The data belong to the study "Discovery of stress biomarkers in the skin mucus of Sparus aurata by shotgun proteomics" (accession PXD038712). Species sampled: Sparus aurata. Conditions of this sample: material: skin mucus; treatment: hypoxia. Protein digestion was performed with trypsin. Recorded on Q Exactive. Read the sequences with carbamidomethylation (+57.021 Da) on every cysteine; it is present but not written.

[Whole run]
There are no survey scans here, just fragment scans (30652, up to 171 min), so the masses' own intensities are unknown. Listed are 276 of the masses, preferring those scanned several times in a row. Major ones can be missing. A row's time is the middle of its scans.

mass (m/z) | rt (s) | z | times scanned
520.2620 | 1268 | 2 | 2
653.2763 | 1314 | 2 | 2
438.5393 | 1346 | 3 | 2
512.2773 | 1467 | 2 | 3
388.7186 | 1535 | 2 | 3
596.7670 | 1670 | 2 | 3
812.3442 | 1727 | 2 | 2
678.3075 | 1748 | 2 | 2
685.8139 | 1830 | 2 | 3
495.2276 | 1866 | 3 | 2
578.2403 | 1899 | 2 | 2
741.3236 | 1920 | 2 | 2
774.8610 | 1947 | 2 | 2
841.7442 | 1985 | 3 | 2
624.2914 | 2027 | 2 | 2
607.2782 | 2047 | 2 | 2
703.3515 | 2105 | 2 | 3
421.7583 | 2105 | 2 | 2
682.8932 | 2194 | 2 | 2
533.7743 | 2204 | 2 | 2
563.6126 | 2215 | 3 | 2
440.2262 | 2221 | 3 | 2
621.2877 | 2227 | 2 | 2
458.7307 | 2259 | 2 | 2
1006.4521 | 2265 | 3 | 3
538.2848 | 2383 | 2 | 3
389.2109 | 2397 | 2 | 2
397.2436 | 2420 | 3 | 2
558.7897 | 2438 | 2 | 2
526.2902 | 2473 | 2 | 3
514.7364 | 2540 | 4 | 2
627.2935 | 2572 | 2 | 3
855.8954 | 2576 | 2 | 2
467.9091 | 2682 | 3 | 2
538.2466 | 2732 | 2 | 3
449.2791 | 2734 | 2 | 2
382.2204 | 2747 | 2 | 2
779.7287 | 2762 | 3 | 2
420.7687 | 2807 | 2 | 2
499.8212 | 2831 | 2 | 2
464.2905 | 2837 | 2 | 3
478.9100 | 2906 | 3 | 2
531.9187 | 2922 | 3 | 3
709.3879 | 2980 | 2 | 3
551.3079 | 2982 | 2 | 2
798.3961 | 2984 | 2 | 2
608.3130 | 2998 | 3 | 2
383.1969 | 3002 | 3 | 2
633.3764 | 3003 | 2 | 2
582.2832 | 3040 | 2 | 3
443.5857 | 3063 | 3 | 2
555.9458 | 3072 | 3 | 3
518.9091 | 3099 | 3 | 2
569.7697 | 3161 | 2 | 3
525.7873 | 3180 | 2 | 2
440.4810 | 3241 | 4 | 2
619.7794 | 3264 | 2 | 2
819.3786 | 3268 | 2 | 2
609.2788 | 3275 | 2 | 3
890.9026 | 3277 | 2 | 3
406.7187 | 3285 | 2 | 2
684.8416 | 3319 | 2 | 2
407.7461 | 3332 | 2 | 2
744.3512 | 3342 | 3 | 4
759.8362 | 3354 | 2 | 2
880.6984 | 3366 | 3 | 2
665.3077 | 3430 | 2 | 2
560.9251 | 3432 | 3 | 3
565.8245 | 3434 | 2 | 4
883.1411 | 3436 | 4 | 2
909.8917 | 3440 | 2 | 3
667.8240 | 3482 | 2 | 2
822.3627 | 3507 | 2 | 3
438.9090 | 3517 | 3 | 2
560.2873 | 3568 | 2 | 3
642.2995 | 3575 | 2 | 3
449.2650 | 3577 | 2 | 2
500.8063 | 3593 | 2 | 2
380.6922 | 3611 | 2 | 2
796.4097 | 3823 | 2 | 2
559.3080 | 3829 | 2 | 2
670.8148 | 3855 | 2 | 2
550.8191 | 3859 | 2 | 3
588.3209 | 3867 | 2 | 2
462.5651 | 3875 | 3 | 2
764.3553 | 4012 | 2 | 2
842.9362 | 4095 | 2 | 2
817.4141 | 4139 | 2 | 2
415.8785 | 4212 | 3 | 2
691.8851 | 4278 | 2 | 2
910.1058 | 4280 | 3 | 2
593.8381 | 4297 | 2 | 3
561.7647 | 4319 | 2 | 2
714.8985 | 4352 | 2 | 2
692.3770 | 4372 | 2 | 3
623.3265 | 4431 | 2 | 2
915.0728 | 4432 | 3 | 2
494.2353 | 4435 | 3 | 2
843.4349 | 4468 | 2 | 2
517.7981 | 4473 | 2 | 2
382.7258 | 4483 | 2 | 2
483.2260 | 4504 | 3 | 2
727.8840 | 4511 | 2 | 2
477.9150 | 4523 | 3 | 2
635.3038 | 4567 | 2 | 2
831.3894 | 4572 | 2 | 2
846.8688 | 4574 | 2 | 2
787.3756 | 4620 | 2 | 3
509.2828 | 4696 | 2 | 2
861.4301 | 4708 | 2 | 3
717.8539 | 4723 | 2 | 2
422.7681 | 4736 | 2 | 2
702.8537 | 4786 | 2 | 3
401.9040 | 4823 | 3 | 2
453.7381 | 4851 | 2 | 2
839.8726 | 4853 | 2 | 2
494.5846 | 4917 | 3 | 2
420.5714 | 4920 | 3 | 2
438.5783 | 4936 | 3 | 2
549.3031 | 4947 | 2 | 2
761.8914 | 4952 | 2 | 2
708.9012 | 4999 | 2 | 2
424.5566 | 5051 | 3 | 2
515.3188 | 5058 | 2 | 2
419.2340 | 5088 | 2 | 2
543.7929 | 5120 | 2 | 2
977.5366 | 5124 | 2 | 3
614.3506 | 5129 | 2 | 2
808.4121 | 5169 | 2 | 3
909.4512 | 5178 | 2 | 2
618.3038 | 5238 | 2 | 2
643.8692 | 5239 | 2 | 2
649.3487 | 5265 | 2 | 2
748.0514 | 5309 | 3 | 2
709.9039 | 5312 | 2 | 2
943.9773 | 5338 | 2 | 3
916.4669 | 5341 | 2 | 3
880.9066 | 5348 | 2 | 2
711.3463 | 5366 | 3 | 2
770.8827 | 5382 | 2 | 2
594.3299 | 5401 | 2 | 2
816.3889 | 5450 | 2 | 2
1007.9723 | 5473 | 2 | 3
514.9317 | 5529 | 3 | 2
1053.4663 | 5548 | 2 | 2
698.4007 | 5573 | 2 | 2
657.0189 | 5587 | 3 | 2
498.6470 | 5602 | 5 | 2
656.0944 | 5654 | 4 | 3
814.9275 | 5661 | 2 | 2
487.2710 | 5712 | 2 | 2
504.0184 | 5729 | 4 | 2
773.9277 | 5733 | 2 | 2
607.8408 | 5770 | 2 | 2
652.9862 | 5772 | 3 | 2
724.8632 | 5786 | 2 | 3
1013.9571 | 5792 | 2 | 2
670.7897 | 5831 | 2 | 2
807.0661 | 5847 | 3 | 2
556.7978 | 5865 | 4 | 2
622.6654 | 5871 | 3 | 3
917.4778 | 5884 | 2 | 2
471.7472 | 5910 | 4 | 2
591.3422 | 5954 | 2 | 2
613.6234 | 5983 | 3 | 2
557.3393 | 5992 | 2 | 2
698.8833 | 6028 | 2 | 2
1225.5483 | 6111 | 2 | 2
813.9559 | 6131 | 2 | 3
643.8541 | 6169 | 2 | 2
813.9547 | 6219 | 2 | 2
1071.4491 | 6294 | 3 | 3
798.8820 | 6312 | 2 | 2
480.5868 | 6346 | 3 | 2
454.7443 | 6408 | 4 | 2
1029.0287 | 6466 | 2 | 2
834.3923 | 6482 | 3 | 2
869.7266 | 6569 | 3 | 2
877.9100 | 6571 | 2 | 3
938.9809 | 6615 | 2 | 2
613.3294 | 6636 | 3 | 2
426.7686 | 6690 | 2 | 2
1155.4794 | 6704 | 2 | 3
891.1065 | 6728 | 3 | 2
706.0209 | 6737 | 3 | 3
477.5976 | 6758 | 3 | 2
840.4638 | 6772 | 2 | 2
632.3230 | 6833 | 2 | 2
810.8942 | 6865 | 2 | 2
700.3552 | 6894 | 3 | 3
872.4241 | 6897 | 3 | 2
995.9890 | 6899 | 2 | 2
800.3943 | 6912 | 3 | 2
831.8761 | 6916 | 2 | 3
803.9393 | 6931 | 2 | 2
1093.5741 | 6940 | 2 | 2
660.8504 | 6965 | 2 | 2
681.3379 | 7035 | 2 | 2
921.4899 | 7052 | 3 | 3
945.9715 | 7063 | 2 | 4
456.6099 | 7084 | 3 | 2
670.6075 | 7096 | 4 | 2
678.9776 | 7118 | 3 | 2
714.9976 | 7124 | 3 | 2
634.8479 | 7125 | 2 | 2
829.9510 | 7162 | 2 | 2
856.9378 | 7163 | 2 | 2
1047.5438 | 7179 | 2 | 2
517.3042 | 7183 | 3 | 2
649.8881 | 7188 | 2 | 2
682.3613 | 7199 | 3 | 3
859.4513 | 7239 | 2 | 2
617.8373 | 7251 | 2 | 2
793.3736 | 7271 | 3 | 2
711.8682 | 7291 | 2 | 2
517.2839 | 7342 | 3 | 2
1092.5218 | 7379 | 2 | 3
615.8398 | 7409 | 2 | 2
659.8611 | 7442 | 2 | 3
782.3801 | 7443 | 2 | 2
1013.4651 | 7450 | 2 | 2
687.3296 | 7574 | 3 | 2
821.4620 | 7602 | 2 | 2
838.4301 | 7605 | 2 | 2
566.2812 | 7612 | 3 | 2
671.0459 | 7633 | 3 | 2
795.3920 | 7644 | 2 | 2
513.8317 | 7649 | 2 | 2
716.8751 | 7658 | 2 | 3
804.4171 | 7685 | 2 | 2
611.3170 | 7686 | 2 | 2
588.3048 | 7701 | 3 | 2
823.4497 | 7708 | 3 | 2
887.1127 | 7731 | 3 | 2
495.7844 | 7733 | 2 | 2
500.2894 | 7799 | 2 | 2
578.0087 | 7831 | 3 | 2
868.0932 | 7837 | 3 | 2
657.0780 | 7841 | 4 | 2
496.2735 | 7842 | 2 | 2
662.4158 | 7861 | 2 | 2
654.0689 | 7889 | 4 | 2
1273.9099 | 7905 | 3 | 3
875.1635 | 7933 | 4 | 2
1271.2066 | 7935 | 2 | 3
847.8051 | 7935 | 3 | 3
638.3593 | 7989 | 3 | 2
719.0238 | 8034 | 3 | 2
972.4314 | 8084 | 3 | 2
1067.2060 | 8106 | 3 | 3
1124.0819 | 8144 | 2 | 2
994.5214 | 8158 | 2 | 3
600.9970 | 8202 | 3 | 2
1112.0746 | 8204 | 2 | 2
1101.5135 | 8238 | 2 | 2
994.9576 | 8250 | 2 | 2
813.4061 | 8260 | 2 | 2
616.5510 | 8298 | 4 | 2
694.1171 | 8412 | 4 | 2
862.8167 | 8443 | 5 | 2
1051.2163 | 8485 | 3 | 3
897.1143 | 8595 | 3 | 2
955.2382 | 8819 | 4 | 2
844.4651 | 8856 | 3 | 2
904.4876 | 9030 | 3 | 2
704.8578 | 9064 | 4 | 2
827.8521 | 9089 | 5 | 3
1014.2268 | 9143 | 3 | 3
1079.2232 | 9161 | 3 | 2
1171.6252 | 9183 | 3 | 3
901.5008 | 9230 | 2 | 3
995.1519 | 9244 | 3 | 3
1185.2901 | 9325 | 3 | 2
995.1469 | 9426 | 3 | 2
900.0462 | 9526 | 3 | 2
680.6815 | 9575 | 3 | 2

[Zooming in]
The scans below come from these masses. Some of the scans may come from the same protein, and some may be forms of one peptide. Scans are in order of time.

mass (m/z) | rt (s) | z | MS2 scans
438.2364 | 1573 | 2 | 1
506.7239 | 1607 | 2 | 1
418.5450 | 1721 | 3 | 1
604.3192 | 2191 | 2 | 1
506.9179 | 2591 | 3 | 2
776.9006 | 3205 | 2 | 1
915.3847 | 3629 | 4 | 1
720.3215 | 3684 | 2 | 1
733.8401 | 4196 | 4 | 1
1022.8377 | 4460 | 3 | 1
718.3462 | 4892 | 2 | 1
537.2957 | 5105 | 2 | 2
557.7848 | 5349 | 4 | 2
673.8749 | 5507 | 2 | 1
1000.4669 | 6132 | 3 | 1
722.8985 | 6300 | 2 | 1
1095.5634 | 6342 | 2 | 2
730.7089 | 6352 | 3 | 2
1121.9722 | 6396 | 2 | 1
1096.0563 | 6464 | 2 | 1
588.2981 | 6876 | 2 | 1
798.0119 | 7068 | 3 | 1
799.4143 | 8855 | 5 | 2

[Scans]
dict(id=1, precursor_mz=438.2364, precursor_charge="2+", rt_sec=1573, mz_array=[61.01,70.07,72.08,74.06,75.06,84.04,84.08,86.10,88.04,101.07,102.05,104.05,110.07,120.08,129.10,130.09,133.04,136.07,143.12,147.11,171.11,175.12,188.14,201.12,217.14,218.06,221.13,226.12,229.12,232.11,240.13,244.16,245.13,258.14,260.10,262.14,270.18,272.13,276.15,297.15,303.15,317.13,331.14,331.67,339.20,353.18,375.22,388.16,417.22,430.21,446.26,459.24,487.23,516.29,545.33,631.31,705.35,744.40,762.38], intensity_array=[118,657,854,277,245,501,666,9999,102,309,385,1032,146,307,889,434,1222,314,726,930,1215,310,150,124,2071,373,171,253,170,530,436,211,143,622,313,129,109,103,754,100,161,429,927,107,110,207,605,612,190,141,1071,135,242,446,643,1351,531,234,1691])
Top hit: LGCVAVEK
Match probability: 0.99
From: VWFD domain-containing protein (A0A671WTC0)
Fragment ions: [(147.11, "y1"), (276.15, "y2"), (375.22, "y3"), (446.26, "y4"), (545.33, "y5"), (705.35, "y6"), (353.18, "y6(2+)"), (762.38, "y7"), (171.11, "b2"), (331.14, "b3"), (430.21, "b4"), (129.10, "y1-18"), (130.09, "y1-17"), (258.14, "y2-18"), (143.12, "a2"), (303.15, "a3"), (201.12, "int. VE-28"), (218.06, "int. GC"), (229.12, "int. VE"), (232.11, "int. CV-28"), (260.10, "int. CV"), (270.18, "int. VAV"), (317.13, "int. GCV"), (388.16, "int. GCVA"), (72.08, "imm. V"), (84.04, "imm. E-18"), (84.08, "imm. K-17"), (86.10, "imm. L/I"), (102.05, "imm. E"), (133.04, "imm. C(cam)")]

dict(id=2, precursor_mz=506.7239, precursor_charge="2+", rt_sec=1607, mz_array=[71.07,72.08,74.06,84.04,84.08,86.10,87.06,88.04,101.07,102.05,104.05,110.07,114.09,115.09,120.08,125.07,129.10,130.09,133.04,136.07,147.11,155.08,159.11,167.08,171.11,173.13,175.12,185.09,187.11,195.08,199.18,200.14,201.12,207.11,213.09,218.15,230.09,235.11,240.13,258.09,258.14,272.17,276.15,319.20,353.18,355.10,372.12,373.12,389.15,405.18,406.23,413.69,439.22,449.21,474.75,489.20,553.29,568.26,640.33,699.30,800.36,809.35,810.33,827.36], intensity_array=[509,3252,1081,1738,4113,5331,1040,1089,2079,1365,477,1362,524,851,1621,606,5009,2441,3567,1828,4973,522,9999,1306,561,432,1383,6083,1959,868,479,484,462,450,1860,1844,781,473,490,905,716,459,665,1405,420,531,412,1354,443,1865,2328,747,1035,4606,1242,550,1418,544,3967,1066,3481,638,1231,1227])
Top hit: DPCSFSTAK
Match probability: 0.99
From: VWFD domain-containing protein (A0A671WTC0)
Fragment ions: [(147.11, "y1"), (218.15, "y2"), (319.20, "y3"), (406.23, "y4"), (553.29, "y5"), (640.33, "y6"), (800.36, "y7"), (449.21, "y8(2+)"), (213.09, "b2"), (373.12, "b3"), (129.10, "y1-18"), (130.09, "y1-17"), (200.14, "y2-18"), (201.12, "y2-17"), (195.08, "b2-18"), (355.10, "b3-18"), (88.04, "a1"), (185.09, "a2"), (74.06, "imm. T"), (84.08, "imm. K-17"), (120.08, "imm. F"), (133.04, "imm. C(cam)")]

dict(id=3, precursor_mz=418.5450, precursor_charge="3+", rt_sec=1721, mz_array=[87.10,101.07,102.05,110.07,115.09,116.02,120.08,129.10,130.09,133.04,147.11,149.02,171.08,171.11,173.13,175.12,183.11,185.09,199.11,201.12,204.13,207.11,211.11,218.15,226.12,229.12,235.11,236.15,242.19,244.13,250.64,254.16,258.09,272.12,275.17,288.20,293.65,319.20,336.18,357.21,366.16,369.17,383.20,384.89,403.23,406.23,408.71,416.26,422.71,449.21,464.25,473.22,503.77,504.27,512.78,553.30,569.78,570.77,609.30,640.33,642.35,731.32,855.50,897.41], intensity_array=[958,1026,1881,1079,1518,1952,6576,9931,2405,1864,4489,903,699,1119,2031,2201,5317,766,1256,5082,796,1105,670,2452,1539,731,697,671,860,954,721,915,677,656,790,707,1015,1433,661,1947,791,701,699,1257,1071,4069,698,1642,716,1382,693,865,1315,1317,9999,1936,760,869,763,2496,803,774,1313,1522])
Relative to scan 2, this peptide measures about 241.18 Da heavier. Shared peaks include scan 2's y1, y2, y3, y4, y5, y6 and y8(2+).
Top hit: LKDPCSFSTAK
Match probability: 0.99
From: VWFD domain-containing protein (A0A671WTC0)
Fragment ions: [(147.11, "y1"), (218.15, "y2"), (319.20, "y3"), (406.23, "y4"), (553.30, "y5"), (640.33, "y6"), (897.41, "y8"), (449.21, "y8(2+)"), (570.77, "y10(2+)"), (242.19, "b2"), (357.21, "b3"), (129.10, "y1-18"), (130.09, "y1-17"), (201.12, "y2-17"), (120.08, "imm. F"), (133.04, "imm. C(cam)")]

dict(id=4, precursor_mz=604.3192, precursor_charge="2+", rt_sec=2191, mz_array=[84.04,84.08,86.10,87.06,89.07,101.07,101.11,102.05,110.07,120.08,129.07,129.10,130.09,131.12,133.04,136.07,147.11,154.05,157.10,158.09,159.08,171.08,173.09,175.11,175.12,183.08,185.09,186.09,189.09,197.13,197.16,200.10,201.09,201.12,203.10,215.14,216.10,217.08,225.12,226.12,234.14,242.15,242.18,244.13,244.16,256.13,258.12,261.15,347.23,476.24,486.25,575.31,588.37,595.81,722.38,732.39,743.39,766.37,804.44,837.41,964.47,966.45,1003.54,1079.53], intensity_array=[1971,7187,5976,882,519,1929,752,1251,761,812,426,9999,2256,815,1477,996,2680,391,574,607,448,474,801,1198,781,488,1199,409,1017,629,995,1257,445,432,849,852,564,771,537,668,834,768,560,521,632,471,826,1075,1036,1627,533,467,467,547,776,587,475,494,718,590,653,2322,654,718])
Top hit: KIEDFVSQNK
Match probability: 0.99
From: AIG1-type G domain-containing protein (A0A671UN56)
Fragment ions: [(147.11, "y1"), (261.15, "y2"), (476.24, "y4"), (575.31, "y5"), (722.38, "y6"), (837.41, "y7"), (966.45, "y8"), (1079.53, "y9"), (242.18, "b2"), (486.25, "b4"), (732.39, "b6"), (129.10, "y1-18"), (130.09, "y1-17"), (244.13, "y2-17"), (101.11, "a1"), (595.81, "p-17(2+)"), (84.04, "imm. E-18"), (84.08, "imm. K-17"), (86.10, "imm. L/I"), (87.06, "imm. N"), (101.07, "imm. Q"), (102.05, "imm. E"), (120.08, "imm. F")]

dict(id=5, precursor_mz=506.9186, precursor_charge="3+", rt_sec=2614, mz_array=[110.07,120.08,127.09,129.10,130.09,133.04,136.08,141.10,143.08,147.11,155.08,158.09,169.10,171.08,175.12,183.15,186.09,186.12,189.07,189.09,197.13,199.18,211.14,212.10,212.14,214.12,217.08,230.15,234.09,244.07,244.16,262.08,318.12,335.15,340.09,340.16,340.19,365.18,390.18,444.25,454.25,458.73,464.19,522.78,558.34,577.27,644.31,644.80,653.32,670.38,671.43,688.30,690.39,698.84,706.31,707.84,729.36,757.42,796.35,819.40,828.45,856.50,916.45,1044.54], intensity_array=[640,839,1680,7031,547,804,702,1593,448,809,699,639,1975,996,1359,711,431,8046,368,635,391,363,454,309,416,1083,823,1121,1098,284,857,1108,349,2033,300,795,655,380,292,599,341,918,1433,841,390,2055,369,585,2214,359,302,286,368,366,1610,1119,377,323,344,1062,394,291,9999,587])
Top hit: NVCTKPLEIECR
Match probability: 0.99
From: VWFD domain-containing protein (A0A671WTC0)
Fragment ions: [(175.12, "y1"), (335.15, "y2"), (464.19, "y3"), (577.27, "y4"), (706.31, "y5"), (819.40, "y6"), (916.45, "y7"), (458.73, "y7(2+)"), (1044.54, "y8"), (522.78, "y8(2+)"), (653.32, "y10(2+)"), (214.12, "b2"), (158.09, "y1-17"), (318.12, "y2-17"), (688.30, "y5-18"), (644.31, "y10-18(2+)"), (644.80, "y10-17(2+)"), (186.12, "a2"), (183.15, "int. PL-28"), (211.14, "int. PL"), (212.14, "int. TK-18"), (230.15, "int. TK"), (234.09, "int. CT-28"), (244.07, "int. CT-18"), (262.08, "int. CT"), (340.19, "int. PLE"), (390.18, "int. CTK"), (133.04, "imm. C(cam)")]

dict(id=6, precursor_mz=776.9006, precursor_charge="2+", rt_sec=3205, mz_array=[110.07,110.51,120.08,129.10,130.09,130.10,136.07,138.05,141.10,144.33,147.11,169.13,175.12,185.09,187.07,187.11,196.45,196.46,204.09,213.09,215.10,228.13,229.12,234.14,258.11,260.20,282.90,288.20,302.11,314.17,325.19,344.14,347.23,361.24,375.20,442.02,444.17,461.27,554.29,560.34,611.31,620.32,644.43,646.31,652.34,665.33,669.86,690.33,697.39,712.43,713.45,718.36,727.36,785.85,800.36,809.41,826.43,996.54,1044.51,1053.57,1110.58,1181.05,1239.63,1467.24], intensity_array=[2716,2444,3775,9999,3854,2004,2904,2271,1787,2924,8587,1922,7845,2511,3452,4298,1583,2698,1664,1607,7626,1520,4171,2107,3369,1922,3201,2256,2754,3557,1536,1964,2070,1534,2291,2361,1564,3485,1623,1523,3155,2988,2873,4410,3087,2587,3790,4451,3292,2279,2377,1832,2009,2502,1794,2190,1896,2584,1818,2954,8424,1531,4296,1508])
Top hit: VDVEGGGIEHVNSLK
Match probability: 0.99
From: Complement component C7 (c7a, A0A671V8N2)
Fragment ions: [(147.11, "y1"), (260.20, "y2"), (347.23, "y3"), (461.27, "y4"), (560.34, "y5"), (697.39, "y6"), (826.43, "y7"), (996.54, "y9"), (1053.57, "y10"), (1110.58, "y11"), (1239.63, "y12"), (620.32, "y12(2+)"), (669.86, "y13(2+)"), (215.10, "b2"), (314.17, "b3"), (727.36, "b8"), (129.10, "y1-18"), (130.09, "y1-17"), (809.41, "y7-17"), (611.31, "y12-18(2+)"), (718.36, "y14-18(2+)"), (187.11, "a2"), (187.07, "int. EG"), (228.13, "int. GGI"), (229.12, "int. VE"), (344.14, "int. DVE"), (110.07, "imm. H")]

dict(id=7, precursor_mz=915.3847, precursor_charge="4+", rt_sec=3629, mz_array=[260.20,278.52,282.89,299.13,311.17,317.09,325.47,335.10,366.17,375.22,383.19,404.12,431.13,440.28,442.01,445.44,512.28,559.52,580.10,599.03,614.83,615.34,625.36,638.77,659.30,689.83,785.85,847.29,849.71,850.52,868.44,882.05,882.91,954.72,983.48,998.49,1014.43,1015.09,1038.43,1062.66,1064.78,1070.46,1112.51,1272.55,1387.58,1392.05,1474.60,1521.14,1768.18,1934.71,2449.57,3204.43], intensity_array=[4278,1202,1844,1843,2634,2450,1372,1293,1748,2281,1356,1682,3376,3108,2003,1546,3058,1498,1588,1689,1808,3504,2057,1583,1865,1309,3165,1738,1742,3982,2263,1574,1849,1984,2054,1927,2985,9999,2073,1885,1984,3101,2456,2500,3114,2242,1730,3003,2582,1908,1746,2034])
Top hit: SCSNPAPVNGGQHCIGETSETSDCEDQDLHDLK with an M+1 precursor
Match probability: 0.85
From: Complement component C7 (c7a, A0A671V8N2)
Fragment ions: [(260.20, "y2"), (375.22, "y3"), (512.28, "y4"), (625.36, "y5"), (868.44, "y7"), (983.48, "y8"), (1112.51, "y9"), (1272.55, "y10"), (1387.58, "y11"), (1474.60, "y12"), (1521.14, "y27(2+)"), (1014.43, "y27(3+)"), (1070.46, "y29(3+)"), (335.10, "b3"), (317.09, "b3-18"), (431.13, "b4-18"), (299.13, "int. SNP"), (311.17, "int. PVN"), (366.17, "int. DLH")]

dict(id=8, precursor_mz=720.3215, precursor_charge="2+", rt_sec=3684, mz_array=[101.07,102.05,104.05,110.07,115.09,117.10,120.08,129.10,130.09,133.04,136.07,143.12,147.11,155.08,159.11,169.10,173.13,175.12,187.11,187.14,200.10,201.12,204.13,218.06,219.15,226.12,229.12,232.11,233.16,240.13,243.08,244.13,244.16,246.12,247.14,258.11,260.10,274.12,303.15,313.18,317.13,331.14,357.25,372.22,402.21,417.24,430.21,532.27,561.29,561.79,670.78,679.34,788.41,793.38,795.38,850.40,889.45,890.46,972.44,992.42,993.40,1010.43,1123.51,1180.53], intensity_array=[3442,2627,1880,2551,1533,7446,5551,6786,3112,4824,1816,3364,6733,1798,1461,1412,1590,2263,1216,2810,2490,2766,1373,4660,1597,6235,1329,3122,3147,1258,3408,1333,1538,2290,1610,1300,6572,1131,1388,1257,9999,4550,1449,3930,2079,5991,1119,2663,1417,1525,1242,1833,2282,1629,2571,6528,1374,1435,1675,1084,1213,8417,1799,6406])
Top hit: VCGLCGNFN[+0.9840]GNVK
Match probability: 0.99
From: VWFD domain-containing protein (A0A671WTC0)
Fragment ions: [(147.11, "y1"), (417.24, "y4"), (532.27, "y5"), (679.34, "y6"), (793.38, "y7"), (850.40, "y8"), (1010.43, "y9"), (1123.51, "y10"), (1180.53, "y11"), (670.78, "y12(2+)"), (260.10, "b2"), (317.13, "b3"), (430.21, "b4"), (129.10, "y1-18"), (130.09, "y1-17"), (993.40, "y9-17"), (232.11, "a2"), (402.21, "a4"), (331.14, "int. CGL"), (120.08, "imm. F"), (133.04, "imm. C(cam)")]

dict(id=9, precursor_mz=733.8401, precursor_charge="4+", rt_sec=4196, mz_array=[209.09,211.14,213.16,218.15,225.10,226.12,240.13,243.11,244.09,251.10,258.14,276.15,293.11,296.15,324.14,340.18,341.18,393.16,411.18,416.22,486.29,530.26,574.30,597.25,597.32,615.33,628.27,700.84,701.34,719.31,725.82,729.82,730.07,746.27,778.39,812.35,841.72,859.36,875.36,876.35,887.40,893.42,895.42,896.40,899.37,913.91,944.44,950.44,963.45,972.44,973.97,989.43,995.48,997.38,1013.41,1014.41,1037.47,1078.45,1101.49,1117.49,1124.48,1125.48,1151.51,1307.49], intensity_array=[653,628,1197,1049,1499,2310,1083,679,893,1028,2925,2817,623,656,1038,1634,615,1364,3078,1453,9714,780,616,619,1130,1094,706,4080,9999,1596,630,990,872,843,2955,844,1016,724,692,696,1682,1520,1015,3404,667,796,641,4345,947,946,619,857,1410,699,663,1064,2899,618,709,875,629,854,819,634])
Top hit: WSHWTNSNKPDKGDQNSGDYEPIEK
Match probability: 0.90
From: VWFD domain-containing protein (A0A671WTC0)
Fragment ions: [(276.15, "y2"), (486.29, "y4"), (615.33, "y5"), (778.39, "y6"), (893.42, "y7"), (950.44, "y8"), (1037.47, "y9"), (1151.51, "y10"), (896.40, "y16(2+)"), (411.18, "b3"), (597.25, "b4"), (812.35, "b6"), (899.37, "b7"), (1013.41, "b8"), (258.14, "y2-18"), (597.32, "y5-18"), (887.40, "y16-18(2+)"), (393.16, "b3-18"), (1124.48, "b9-17"), (211.14, "int. PI"), (225.10, "int. SH"), (243.11, "int. QN"), (244.09, "int. DQ"), (293.11, "int. YE"), (296.15, "int. HW-28"), (324.14, "int. HW"), (340.18, "int. EPI"), (341.18, "int. KPD"), (1125.48, "b9-17 isotope")]

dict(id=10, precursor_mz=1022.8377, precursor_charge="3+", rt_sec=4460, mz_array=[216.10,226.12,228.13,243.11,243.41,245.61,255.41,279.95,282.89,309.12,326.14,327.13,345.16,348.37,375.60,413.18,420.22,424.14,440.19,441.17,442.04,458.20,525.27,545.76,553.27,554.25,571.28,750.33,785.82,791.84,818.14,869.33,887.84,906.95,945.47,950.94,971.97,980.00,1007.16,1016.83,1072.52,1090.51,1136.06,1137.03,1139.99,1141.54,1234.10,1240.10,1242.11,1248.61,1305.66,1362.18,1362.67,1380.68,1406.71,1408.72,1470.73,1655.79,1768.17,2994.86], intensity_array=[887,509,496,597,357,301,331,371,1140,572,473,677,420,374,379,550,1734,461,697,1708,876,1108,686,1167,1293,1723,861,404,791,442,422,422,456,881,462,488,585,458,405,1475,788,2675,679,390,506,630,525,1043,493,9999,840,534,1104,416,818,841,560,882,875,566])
Top hit: QSQNIPQQSLMRPNPSAVPGSVNTDASSR
Match probability: 0.90
From: Rab11 family-interacting protein 1-like (rab11fip1a, A0A671U9P5)
Fragment ions: [(420.22, "y4"), (750.33, "y7"), (1090.51, "y11"), (545.76, "y11(2+)"), (1655.79, "y17"), (971.97, "y19(2+)"), (1136.06, "y22(2+)"), (1248.61, "y24(2+)"), (1362.18, "y26(2+)"), (216.10, "b2"), (458.20, "b4"), (571.28, "b5"), (1240.10, "y24-17(2+)"), (326.14, "b3-18"), (327.13, "b3-17"), (440.19, "b4-18"), (441.17, "b4-17"), (553.27, "b5-18"), (554.25, "b5-17"), (980.00, "b18-18(2+)"), (1016.83, "p-18(3+)"), (226.12, "int. PQ"), (228.13, "int. NI"), (243.11, "int. QN"), (1362.67, "y26(2+) isotope")]

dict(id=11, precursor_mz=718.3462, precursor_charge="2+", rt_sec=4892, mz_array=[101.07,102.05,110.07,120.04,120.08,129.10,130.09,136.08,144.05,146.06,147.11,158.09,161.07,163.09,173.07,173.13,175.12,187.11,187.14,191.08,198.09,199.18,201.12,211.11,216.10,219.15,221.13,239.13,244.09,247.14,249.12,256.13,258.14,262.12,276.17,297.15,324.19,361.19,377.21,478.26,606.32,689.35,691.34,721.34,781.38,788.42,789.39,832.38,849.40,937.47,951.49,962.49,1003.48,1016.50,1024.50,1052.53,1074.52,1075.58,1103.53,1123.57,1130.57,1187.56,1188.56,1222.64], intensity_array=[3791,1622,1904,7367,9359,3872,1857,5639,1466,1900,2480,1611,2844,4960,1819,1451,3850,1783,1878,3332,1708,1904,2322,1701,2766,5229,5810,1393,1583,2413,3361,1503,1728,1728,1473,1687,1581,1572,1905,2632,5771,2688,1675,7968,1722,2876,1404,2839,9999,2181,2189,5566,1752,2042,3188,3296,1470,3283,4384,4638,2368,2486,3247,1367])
Top hit: TFYSGVDNTIYR
Match probability: 0.90
From: Complement component C7 (c7a, A0A671V8N2)
Fragment ions: [(175.12, "y1"), (781.38, "y6"), (937.47, "y8"), (1024.50, "y9"), (1187.56, "y10"), (249.12, "b2"), (158.09, "y1-17"), (221.13, "a2"), (120.08, "imm. F"), (136.08, "imm. Y"), (1188.56, "y10 isotope")]

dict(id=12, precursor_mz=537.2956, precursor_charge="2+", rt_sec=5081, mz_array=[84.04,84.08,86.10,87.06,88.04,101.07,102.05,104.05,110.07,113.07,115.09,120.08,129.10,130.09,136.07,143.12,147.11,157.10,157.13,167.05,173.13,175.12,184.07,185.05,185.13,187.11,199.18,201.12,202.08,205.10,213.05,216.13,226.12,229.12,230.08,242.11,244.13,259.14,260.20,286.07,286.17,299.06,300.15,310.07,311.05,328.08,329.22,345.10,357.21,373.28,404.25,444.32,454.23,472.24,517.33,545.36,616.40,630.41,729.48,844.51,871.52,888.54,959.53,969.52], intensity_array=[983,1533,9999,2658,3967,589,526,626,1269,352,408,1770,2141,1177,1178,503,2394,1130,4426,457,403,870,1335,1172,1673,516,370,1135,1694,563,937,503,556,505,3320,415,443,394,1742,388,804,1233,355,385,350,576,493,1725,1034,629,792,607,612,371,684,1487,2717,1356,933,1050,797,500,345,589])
Top hit: NDDLATAILK
Match probability: 0.99
From: Transitional endoplasmic reticulum ATPase (VCP, A0A671VWG5)
Fragment ions: [(147.11, "y1"), (260.20, "y2"), (373.28, "y3"), (444.32, "y4"), (545.36, "y5"), (616.40, "y6"), (729.48, "y7"), (844.51, "y8"), (959.53, "y9"), (230.08, "b2"), (345.10, "b3"), (129.10, "y1-18"), (130.09, "y1-17"), (213.05, "b2-17"), (328.08, "b3-17"), (87.06, "a1"), (202.08, "a2"), (157.13, "int. LA-28"), (185.13, "int. LA"), (201.12, "int. DL-28"), (226.12, "int. ATA-18"), (229.12, "int. DL"), (244.13, "int. ATA"), (286.17, "int. LAT"), (300.15, "int. DLA"), (357.21, "int. LATA"), (84.08, "imm. K-17"), (86.10, "imm. L/I"), (88.04, "imm. D")]

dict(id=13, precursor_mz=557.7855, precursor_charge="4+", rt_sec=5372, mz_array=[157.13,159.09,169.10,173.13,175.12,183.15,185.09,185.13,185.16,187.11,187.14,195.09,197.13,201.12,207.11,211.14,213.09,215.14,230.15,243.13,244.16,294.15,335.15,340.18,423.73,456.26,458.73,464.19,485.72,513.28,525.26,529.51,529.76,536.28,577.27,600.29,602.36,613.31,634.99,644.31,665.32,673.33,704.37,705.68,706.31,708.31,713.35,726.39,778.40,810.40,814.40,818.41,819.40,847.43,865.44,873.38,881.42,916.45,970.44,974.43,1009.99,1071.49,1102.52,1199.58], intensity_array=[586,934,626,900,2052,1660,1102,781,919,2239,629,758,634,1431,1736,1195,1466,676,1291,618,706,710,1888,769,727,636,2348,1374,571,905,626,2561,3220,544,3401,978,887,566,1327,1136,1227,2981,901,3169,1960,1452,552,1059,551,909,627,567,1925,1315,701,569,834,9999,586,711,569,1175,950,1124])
Against scan 5, the neutral mass is about 709.38 Da heavier. The peaks in common include scan 5's y1, y2, y3, y4, y5, y6, y7 and y7(2+).
Top hit: IPDLDRNVCTKPLEIECR
Match probability: 0.99
From: VWFD domain-containing protein (A0A671WTC0)
Fragment ions: [(175.12, "y1"), (335.15, "y2"), (464.19, "y3"), (577.27, "y4"), (706.31, "y5"), (819.40, "y6"), (916.45, "y7"), (458.73, "y7(2+)"), (634.99, "y15(3+)"), (673.33, "y16(3+)"), (705.68, "y17(3+)"), (529.51, "y17(4+)"), (211.14, "b2"), (644.31, "y10-18(2+)"), (183.15, "a2"), (185.09, "int. PD-28"), (213.09, "int. PD"), (215.14, "int. LE-28"), (230.15, "int. TK"), (243.13, "int. LE"), (340.18, "int. PLE"), (529.76, "y17(4+) isotope")]

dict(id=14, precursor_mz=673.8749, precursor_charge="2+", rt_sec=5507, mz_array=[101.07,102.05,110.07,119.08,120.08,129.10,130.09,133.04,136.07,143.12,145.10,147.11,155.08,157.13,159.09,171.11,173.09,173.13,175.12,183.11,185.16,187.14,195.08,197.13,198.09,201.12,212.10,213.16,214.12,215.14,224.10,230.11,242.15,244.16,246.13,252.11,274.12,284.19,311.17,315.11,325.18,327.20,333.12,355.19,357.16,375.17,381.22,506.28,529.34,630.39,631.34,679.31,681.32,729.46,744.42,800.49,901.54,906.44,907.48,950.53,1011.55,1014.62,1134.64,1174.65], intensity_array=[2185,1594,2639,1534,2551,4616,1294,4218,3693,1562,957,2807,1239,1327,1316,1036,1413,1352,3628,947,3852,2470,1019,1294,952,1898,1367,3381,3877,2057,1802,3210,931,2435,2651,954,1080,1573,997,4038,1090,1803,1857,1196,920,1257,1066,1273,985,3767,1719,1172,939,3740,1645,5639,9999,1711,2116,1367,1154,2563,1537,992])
Top hit: ATCLTAVTLQIR
Match probability: 0.99
From: a variant or close relative of VWFD domain-containing protein (A0A671WTC0)
Fragment ions: [(175.12, "y1"), (529.34, "y4"), (630.39, "y5"), (729.46, "y6"), (800.49, "y7"), (901.54, "y8"), (1014.62, "y9"), (1174.65, "y10"), (173.09, "b2"), (333.12, "b3"), (155.08, "b2-18"), (315.11, "b3-18"), (145.10, "a2"), (357.16, "int. TCL-18"), (375.17, "int. TCL"), (101.07, "imm. Q"), (133.04, "imm. C(cam)")]

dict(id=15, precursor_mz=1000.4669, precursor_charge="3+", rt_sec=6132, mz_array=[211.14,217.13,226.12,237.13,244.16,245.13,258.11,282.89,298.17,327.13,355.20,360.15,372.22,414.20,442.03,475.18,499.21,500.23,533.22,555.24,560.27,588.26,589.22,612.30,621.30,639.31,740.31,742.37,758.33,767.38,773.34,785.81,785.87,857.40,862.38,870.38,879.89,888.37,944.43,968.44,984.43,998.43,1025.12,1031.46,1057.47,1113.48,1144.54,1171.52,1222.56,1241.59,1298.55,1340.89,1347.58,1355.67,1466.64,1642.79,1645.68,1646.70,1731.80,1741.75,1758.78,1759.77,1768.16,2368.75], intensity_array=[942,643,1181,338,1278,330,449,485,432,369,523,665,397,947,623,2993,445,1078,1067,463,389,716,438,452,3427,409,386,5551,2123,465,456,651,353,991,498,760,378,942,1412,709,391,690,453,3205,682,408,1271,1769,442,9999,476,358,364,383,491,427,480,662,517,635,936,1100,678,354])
Top hit: SDSKDPQPTTNPFDDIPLSSDPSADQPK
Match probability: 0.99
From: Rab11 family-interacting protein 1-like (rab11fip1a, A0A671U9P5)
Fragment ions: [(244.16, "y2"), (372.22, "y3"), (742.37, "y7"), (857.40, "y8"), (944.43, "y9"), (1031.46, "y10"), (1144.54, "y11"), (1241.59, "y12"), (621.30, "y12(2+)"), (1731.80, "y16"), (533.22, "b5"), (758.33, "b7"), (1057.47, "b10"), (1171.52, "b11"), (1645.68, "b15"), (1758.78, "b16"), (879.89, "b16(2+)"), (355.20, "y3-17"), (612.30, "y12-18(2+)"), (258.11, "b5-18(2+)"), (740.31, "b7-18"), (1741.75, "b16-17"), (211.14, "int. IP"), (217.13, "int. PF-28"), (226.12, "int. PQ"), (245.13, "int. PF"), (298.17, "int. PLS"), (360.15, "int. PFD"), (414.20, "int. PTTN"), (475.18, "int. PFDD"), (499.21, "int. PSADQ"), (500.23, "int. PLSSD"), (588.26, "int. PFDDI"), (639.31, "int. PQPTTN"), (1759.77, "b16 isotope")]

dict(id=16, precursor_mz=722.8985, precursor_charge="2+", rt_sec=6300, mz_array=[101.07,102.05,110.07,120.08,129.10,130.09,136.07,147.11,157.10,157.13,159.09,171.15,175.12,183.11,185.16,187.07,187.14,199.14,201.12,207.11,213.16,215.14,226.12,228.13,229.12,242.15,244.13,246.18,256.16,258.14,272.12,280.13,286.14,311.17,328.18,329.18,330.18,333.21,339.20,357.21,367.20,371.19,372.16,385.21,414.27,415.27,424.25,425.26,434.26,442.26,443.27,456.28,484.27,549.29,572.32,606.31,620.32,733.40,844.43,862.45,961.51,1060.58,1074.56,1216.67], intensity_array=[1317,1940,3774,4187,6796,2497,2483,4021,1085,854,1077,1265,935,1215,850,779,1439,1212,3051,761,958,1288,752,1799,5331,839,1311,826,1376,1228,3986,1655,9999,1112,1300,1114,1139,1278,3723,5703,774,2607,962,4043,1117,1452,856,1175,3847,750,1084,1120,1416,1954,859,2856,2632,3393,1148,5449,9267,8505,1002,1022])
Top hit: LDGVVVELADTSVK
Match probability: 0.99
From: VWFD domain-containing protein (A0A671WTC0)
Fragment ions: [(147.11, "y1"), (246.18, "y2"), (333.21, "y3"), (434.26, "y4"), (549.29, "y5"), (620.32, "y6"), (733.40, "y7"), (862.45, "y8"), (961.51, "y9"), (1060.58, "y10"), (1216.67, "y12"), (229.12, "b2"), (286.14, "b3"), (385.21, "b4"), (484.27, "b5"), (129.10, "y1-18"), (130.09, "y1-17"), (844.43, "y8-18"), (367.20, "b4-18"), (201.12, "a2"), (258.14, "a3"), (357.21, "a4"), (456.28, "a5"), (157.10, "int. GV"), (171.15, "int. VV-28"), (187.07, "int. AD"), (199.14, "int. VV"), (256.16, "int. GVV"), (272.12, "int. DGV"), (328.18, "int. VVE"), (371.19, "int. DGVV"), (102.05, "imm. E")]

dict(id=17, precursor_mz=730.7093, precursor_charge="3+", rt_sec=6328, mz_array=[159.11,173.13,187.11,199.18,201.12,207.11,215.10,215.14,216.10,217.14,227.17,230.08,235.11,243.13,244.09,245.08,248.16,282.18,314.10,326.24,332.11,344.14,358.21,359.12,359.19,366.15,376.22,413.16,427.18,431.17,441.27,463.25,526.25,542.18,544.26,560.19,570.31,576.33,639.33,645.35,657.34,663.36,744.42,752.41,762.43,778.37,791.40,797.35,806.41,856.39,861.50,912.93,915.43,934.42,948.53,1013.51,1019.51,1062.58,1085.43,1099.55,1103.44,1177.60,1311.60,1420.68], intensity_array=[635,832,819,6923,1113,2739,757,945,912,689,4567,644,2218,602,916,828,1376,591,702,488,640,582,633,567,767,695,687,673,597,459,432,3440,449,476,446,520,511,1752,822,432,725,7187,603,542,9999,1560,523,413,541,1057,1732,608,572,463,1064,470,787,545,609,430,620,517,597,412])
Top hit: LIVDESINEDNSVVSLSQTK
Match probability: 0.99
From: Transitional endoplasmic reticulum ATPase (VCP, A0A671VWG5)
Fragment ions: [(248.16, "y2"), (376.22, "y3"), (463.25, "y4"), (576.33, "y5"), (663.36, "y6"), (762.43, "y7"), (861.50, "y8"), (948.53, "y9"), (1062.58, "y10"), (1177.60, "y11"), (1420.68, "y13"), (227.17, "b2"), (326.24, "b3"), (441.27, "b4"), (570.31, "b5"), (657.34, "b6"), (1013.51, "b9"), (358.21, "y3-18"), (359.19, "y3-17"), (645.35, "y6-18"), (744.42, "y7-18"), (639.33, "b6-18"), (752.41, "b7-18"), (1311.60, "b12-18"), (199.18, "a2"), (159.11, "int. SV-28"), (173.13, "int. SI-28"), (187.11, "int. SV"), (201.12, "int. SI"), (215.10, "int. VD"), (216.10, "int. SQ"), (230.08, "int. DN"), (244.09, "int. NE"), (245.08, "int. DE"), (314.10, "int. DES-18"), (332.11, "int. DES"), (344.14, "int. VDE"), (359.12, "int. NED"), (431.17, "int. VDES")]

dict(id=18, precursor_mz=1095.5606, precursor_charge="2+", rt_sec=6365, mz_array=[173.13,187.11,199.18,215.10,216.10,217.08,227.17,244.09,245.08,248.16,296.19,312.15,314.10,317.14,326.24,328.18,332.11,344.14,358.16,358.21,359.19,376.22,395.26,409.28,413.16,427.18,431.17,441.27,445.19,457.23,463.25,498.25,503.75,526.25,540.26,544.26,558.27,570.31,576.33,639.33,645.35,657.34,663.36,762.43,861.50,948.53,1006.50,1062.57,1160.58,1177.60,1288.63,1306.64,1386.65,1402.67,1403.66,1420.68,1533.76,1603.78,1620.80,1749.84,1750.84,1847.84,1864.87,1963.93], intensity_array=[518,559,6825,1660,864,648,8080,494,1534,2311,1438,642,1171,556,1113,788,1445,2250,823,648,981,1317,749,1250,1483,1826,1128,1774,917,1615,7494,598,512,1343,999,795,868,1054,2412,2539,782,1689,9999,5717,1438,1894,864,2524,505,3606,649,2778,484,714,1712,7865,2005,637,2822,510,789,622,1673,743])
Same neutral mass as scan 17, at another charge. Shared peaks include scan 17's y5, y6, y7, y8, y9, y10, y11 and y13.
Top hit: LIVDESINEDNSVVSLSQTK
Match probability: 0.99
From: Transitional endoplasmic reticulum ATPase (VCP, A0A671VWG5)
Fragment ions: [(248.16, "y2"), (376.22, "y3"), (463.25, "y4"), (576.33, "y5"), (663.36, "y6"), (762.43, "y7"), (861.50, "y8"), (948.53, "y9"), (1062.57, "y10"), (1177.60, "y11"), (1306.64, "y12"), (1420.68, "y13"), (1533.76, "y14"), (1620.80, "y15"), (1749.84, "y16"), (1864.87, "y17"), (1963.93, "y18"), (227.17, "b2"), (326.24, "b3"), (441.27, "b4"), (570.31, "b5"), (657.34, "b6"), (358.21, "y3-18"), (359.19, "y3-17"), (645.35, "y6-18"), (1160.58, "y11-17"), (1288.63, "y12-18"), (1402.67, "y13-18"), (1403.66, "y13-17"), (1603.78, "y15-17"), (1847.84, "y17-17"), (639.33, "b6-18"), (199.18, "a2"), (187.11, "int. SV"), (215.10, "int. VD"), (216.10, "int. SQ"), (217.08, "int. ES"), (244.09, "int. NE"), (245.08, "int. DE"), (314.10, "int. DES-18"), (317.14, "int. SQT"), (328.18, "int. IVD"), (332.11, "int. DES"), (344.14, "int. VDE"), (431.17, "int. VDES"), (445.19, "int. DESI"), (457.23, "int. IVDE"), (1750.84, "y16 isotope")]

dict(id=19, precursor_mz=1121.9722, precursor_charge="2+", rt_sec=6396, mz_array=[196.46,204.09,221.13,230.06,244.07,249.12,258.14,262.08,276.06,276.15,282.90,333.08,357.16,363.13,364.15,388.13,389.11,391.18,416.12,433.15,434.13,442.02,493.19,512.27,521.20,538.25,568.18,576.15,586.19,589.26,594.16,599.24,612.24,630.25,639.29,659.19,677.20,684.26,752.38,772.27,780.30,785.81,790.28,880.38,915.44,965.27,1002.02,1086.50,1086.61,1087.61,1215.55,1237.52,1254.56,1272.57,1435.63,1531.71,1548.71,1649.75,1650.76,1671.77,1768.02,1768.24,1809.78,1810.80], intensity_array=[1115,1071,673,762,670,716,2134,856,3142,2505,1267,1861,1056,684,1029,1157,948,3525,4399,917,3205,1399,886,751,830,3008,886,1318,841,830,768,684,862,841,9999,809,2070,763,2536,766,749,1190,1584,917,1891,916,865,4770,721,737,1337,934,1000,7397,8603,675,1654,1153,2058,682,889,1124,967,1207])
Top hit: CDGTCTIYGEGNYITFDEK
Match probability: 0.99
From: VWFD domain-containing protein (A0A671WTC0)
Fragment ions: [(276.15, "y2"), (391.18, "y3"), (538.25, "y4"), (639.29, "y5"), (752.38, "y6"), (915.44, "y7"), (1086.50, "y9"), (1215.55, "y10"), (1272.57, "y11"), (1435.63, "y12"), (1548.71, "y13"), (1649.75, "y14"), (1809.78, "y15"), (276.06, "b2"), (333.08, "b3"), (434.13, "b4"), (594.16, "b5"), (258.14, "y2-18"), (1254.56, "y11-18"), (416.12, "b4-18"), (576.15, "b5-18"), (677.20, "b6-18"), (790.28, "b7-18"), (221.13, "int. TF-28"), (244.07, "int. TC-18"), (249.12, "int. TF"), (262.08, "int. TC"), (363.13, "int. TCT"), (364.15, "int. TFD"), (493.19, "int. TFDE"), (1650.76, "y14 isotope"), (1810.80, "y15 isotope")]

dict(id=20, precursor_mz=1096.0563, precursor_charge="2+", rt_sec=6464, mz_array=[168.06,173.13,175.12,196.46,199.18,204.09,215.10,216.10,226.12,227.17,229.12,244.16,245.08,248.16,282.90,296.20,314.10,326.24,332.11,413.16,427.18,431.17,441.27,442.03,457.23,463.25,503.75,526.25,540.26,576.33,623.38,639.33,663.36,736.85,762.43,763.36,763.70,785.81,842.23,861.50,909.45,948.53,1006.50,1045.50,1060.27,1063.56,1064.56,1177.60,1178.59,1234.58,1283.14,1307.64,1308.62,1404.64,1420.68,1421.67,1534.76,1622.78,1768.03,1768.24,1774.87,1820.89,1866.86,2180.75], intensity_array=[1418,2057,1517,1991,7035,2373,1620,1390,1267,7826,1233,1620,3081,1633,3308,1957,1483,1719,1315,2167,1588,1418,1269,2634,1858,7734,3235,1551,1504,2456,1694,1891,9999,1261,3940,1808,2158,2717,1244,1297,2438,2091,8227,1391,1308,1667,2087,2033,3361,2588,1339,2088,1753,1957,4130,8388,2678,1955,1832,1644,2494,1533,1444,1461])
Against scan 18, the neutral mass is about 0.99 Da heavier. The peaks in common include that scan's b4, y2, y4, y5, y6, y7, y8 and y9. Shifted by that mass: that scan's y10 to 1063.56, y11 to 1178.59, y12 to 1307.64, y13 to 1421.67, y14 to 1534.76.
Top hit: LIVDESINEDN[+0.9840]SVVSLSQTK
Match probability: 0.98
From: Transitional endoplasmic reticulum ATPase (VCP, A0A671VWG5)
Fragment ions: [(248.16, "y2"), (463.25, "y4"), (576.33, "y5"), (663.36, "y6"), (762.43, "y7"), (861.50, "y8"), (948.53, "y9"), (1063.56, "y10"), (1178.59, "y11"), (1307.64, "y12"), (1421.67, "y13"), (1534.76, "y14"), (227.17, "b2"), (326.24, "b3"), (441.27, "b4"), (1404.64, "y13-17"), (639.33, "b6-18"), (199.18, "a2"), (215.10, "int. VD"), (216.10, "int. SQ"), (245.08, "int. DE"), (314.10, "int. DES-18"), (332.11, "int. DES"), (431.17, "int. VDES"), (457.23, "int. IVDE"), (1064.56, "y10 isotope")]

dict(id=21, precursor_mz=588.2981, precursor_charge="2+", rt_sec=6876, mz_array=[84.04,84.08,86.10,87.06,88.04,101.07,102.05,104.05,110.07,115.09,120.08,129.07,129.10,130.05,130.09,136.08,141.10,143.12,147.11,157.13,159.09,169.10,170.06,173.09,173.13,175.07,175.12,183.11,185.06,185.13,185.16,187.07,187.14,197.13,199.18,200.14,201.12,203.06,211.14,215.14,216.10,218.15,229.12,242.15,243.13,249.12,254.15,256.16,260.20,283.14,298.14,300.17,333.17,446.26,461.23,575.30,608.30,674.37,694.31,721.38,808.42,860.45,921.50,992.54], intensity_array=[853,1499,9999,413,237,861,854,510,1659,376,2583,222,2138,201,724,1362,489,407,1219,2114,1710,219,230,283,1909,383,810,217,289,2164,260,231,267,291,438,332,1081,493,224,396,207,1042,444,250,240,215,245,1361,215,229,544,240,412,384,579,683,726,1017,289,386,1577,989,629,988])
Top hit: DSLWVELDAK
Match probability: 0.99
From: VWFD domain-containing protein (A0A671WTC0)
Fragment ions: [(147.11, "y1"), (218.15, "y2"), (333.17, "y3"), (446.26, "y4"), (575.30, "y5"), (674.37, "y6"), (860.45, "y7"), (203.06, "b2"), (129.10, "y1-18"), (130.09, "y1-17"), (200.14, "y2-18"), (201.12, "y2-17"), (185.06, "b2-18"), (298.14, "b3-18"), (88.04, "a1"), (175.07, "a2"), (84.04, "imm. E-18"), (84.08, "imm. K-17"), (86.10, "imm. L/I"), (102.05, "imm. E"), (159.09, "imm. W")]
Another precursor seems to contribute: ALALSLFGGEAK/2 at m/z 588.84, with b2 185.13, b3 256.16, y5 461.23, y6 608.30, y7 721.38, y8 808.42, y9 921.50, y10 992.54

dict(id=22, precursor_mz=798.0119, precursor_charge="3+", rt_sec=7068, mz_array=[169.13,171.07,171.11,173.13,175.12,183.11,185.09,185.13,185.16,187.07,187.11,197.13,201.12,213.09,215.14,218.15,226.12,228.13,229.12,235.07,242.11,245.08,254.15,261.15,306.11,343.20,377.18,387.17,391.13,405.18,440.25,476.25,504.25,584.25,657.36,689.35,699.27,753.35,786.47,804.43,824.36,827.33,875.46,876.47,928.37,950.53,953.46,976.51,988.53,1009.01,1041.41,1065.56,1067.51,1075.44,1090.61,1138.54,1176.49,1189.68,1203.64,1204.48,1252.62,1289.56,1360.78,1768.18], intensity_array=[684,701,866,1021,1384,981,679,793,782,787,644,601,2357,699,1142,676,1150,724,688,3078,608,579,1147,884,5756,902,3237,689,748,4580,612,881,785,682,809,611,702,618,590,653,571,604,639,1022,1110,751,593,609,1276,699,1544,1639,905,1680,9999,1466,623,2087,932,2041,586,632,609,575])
Top hit: RFSFNGDCGYIFTQDYCGGK
Match probability: 0.90
From: VWFD domain-containing protein (A0A671WTC0)
Fragment ions: [(261.15, "y3"), (584.25, "y5"), (699.27, "y6"), (827.33, "y7"), (928.37, "y8"), (1075.44, "y9"), (824.36, "b7"), (1041.41, "b9"), (1204.48, "b10"), (187.11, "y2-17"), (1176.49, "a10")]
Another precursor seems to contribute: SM[+15.9949]AVVPPISLSTTFK/2 at m/z 797.43, with b2 235.07, b3 306.11, b4 405.18, b5 504.25, y10 1090.61, y11 1189.68

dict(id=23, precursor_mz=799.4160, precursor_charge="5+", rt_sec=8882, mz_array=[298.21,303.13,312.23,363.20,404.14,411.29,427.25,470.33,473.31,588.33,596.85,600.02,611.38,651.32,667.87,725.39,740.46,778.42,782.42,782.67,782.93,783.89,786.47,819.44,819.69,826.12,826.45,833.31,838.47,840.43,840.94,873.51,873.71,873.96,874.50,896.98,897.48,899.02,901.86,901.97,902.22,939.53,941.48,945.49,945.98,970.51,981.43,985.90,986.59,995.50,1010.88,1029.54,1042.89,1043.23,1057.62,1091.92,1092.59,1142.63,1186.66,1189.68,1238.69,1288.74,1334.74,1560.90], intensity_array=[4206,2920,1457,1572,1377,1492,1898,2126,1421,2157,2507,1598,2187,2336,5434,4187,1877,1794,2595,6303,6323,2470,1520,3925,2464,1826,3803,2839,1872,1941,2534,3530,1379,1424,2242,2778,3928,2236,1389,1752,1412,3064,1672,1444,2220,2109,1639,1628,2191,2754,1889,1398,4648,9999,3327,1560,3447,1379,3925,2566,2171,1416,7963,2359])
Top hit: SQSSNDTFPTAMHIAAATEVHHVLLPGLQTLHDALAAK
Match probability: 0.90
From: Fumarate hydratase, mitochondrial (FH, A0A671VNF3)
Fragment ions: [(473.31, "y5"), (588.33, "y6"), (725.39, "y7"), (363.20, "y7(2+)"), (838.47, "y8"), (939.53, "y9"), (1334.74, "y13"), (667.87, "y13(2+)"), (1560.90, "y15"), (899.02, "y17(2+)"), (1238.69, "y24(2+)"), (826.12, "y24(3+)"), (1042.89, "y30(3+)"), (1091.92, "y31(3+)"), (303.13, "b3"), (404.14, "int. SSND"), (651.32, "int. PTAMHI"), (826.45, "y24(3+) isotope"), (1043.23, "y30(3+) isotope")]

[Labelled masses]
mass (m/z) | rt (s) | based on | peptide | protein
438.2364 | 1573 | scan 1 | LGCVAVEK | VWFD domain-containing protein (A0A671WTC0)
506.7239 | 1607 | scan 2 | DPCSFSTAK | VWFD domain-containing protein (A0A671WTC0)
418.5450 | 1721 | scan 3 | LKDPCSFSTAK | VWFD domain-containing protein (A0A671WTC0)
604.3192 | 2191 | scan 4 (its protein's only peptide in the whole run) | KIEDFVSQNK | AIG1-type G domain-containing protein (A0A671UN56) (rests on one peptide)
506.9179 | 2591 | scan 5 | NVCTKPLEIECR | VWFD domain-containing protein (A0A671WTC0)
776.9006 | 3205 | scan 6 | VDVEGGGIEHVNSLK | c7a
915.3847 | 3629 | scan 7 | SCSNPAPVNGGQHCIGETSETSDCEDQDLHDLK with an M+1 precursor | c7a
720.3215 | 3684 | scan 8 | VCGLCGNFN[+0.9840]GNVK | VWFD domain-containing protein (A0A671WTC0)
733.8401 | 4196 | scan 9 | WSHWTNSNKPDKGDQNSGDYEPIEK | VWFD domain-containing protein (A0A671WTC0)
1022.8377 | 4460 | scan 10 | QSQNIPQQSLMRPNPSAVPGSVNTDASSR | rab11fip1a
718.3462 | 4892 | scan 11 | TFYSGVDNTIYR | c7a
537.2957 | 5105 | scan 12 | NDDLATAILK | VCP
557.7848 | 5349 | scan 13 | IPDLDRNVCTKPLEIECR | VWFD domain-containing protein (A0A671WTC0)
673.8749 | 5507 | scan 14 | ATCLTAVTLQIR | a variant or close relative of VWFD domain-containing protein (A0A671WTC0)
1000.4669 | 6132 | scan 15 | SDSKDPQPTTNPFDDIPLSSDPSADQPK | rab11fip1a
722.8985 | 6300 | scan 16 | LDGVVVELADTSVK | VWFD domain-containing protein (A0A671WTC0)
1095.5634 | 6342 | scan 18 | LIVDESINEDNSVVSLSQTK | VCP
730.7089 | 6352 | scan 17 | LIVDESINEDNSVVSLSQTK | VCP
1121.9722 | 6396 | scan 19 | CDGTCTIYGEGNYITFDEK | VWFD domain-containing protein (A0A671WTC0)
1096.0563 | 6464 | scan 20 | LIVDESINEDN[+0.9840]SVVSLSQTK | VCP
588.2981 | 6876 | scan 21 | DSLWVELDAK | VWFD domain-containing protein (A0A671WTC0)
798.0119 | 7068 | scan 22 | RFSFNGDCGYIFTQDYCGGK | VWFD domain-containing protein (A0A671WTC0)
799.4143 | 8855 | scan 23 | SQSSNDTFPTAMHIAAATEVHHVLLPGLQTLHDALAAK | Fumarate hydratase, mitochondrial (A0A671VNF3)

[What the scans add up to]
- Scans 1, 2, 3, 5, 8, 9, 13, 14, 16, 19, 21 and 22: 12 peptides of VWFD domain-containing protein (A0A671WTC0) or of its close relatives.
- Scans 6, 7 and 11: 3 peptides of Complement component C7 (c7a, A0A671V8N2). These scans cover residues 151-162, 357-371 and 504-536 of its 826 residues.
- Scans 10 and 15: 2 peptides of Rab11 family-interacting protein 1-like (rab11fip1a, A0A671U9P5). These scans cover residues 494-521 and 774-802 of its 1234 residues.
- Scans 12, 17, 18 and 20: 2 peptides of Transitional endoplasmic reticulum ATPase (VCP, A0A671VWG5). These scans cover residues 9-18 and 26-45 of its 806 residues.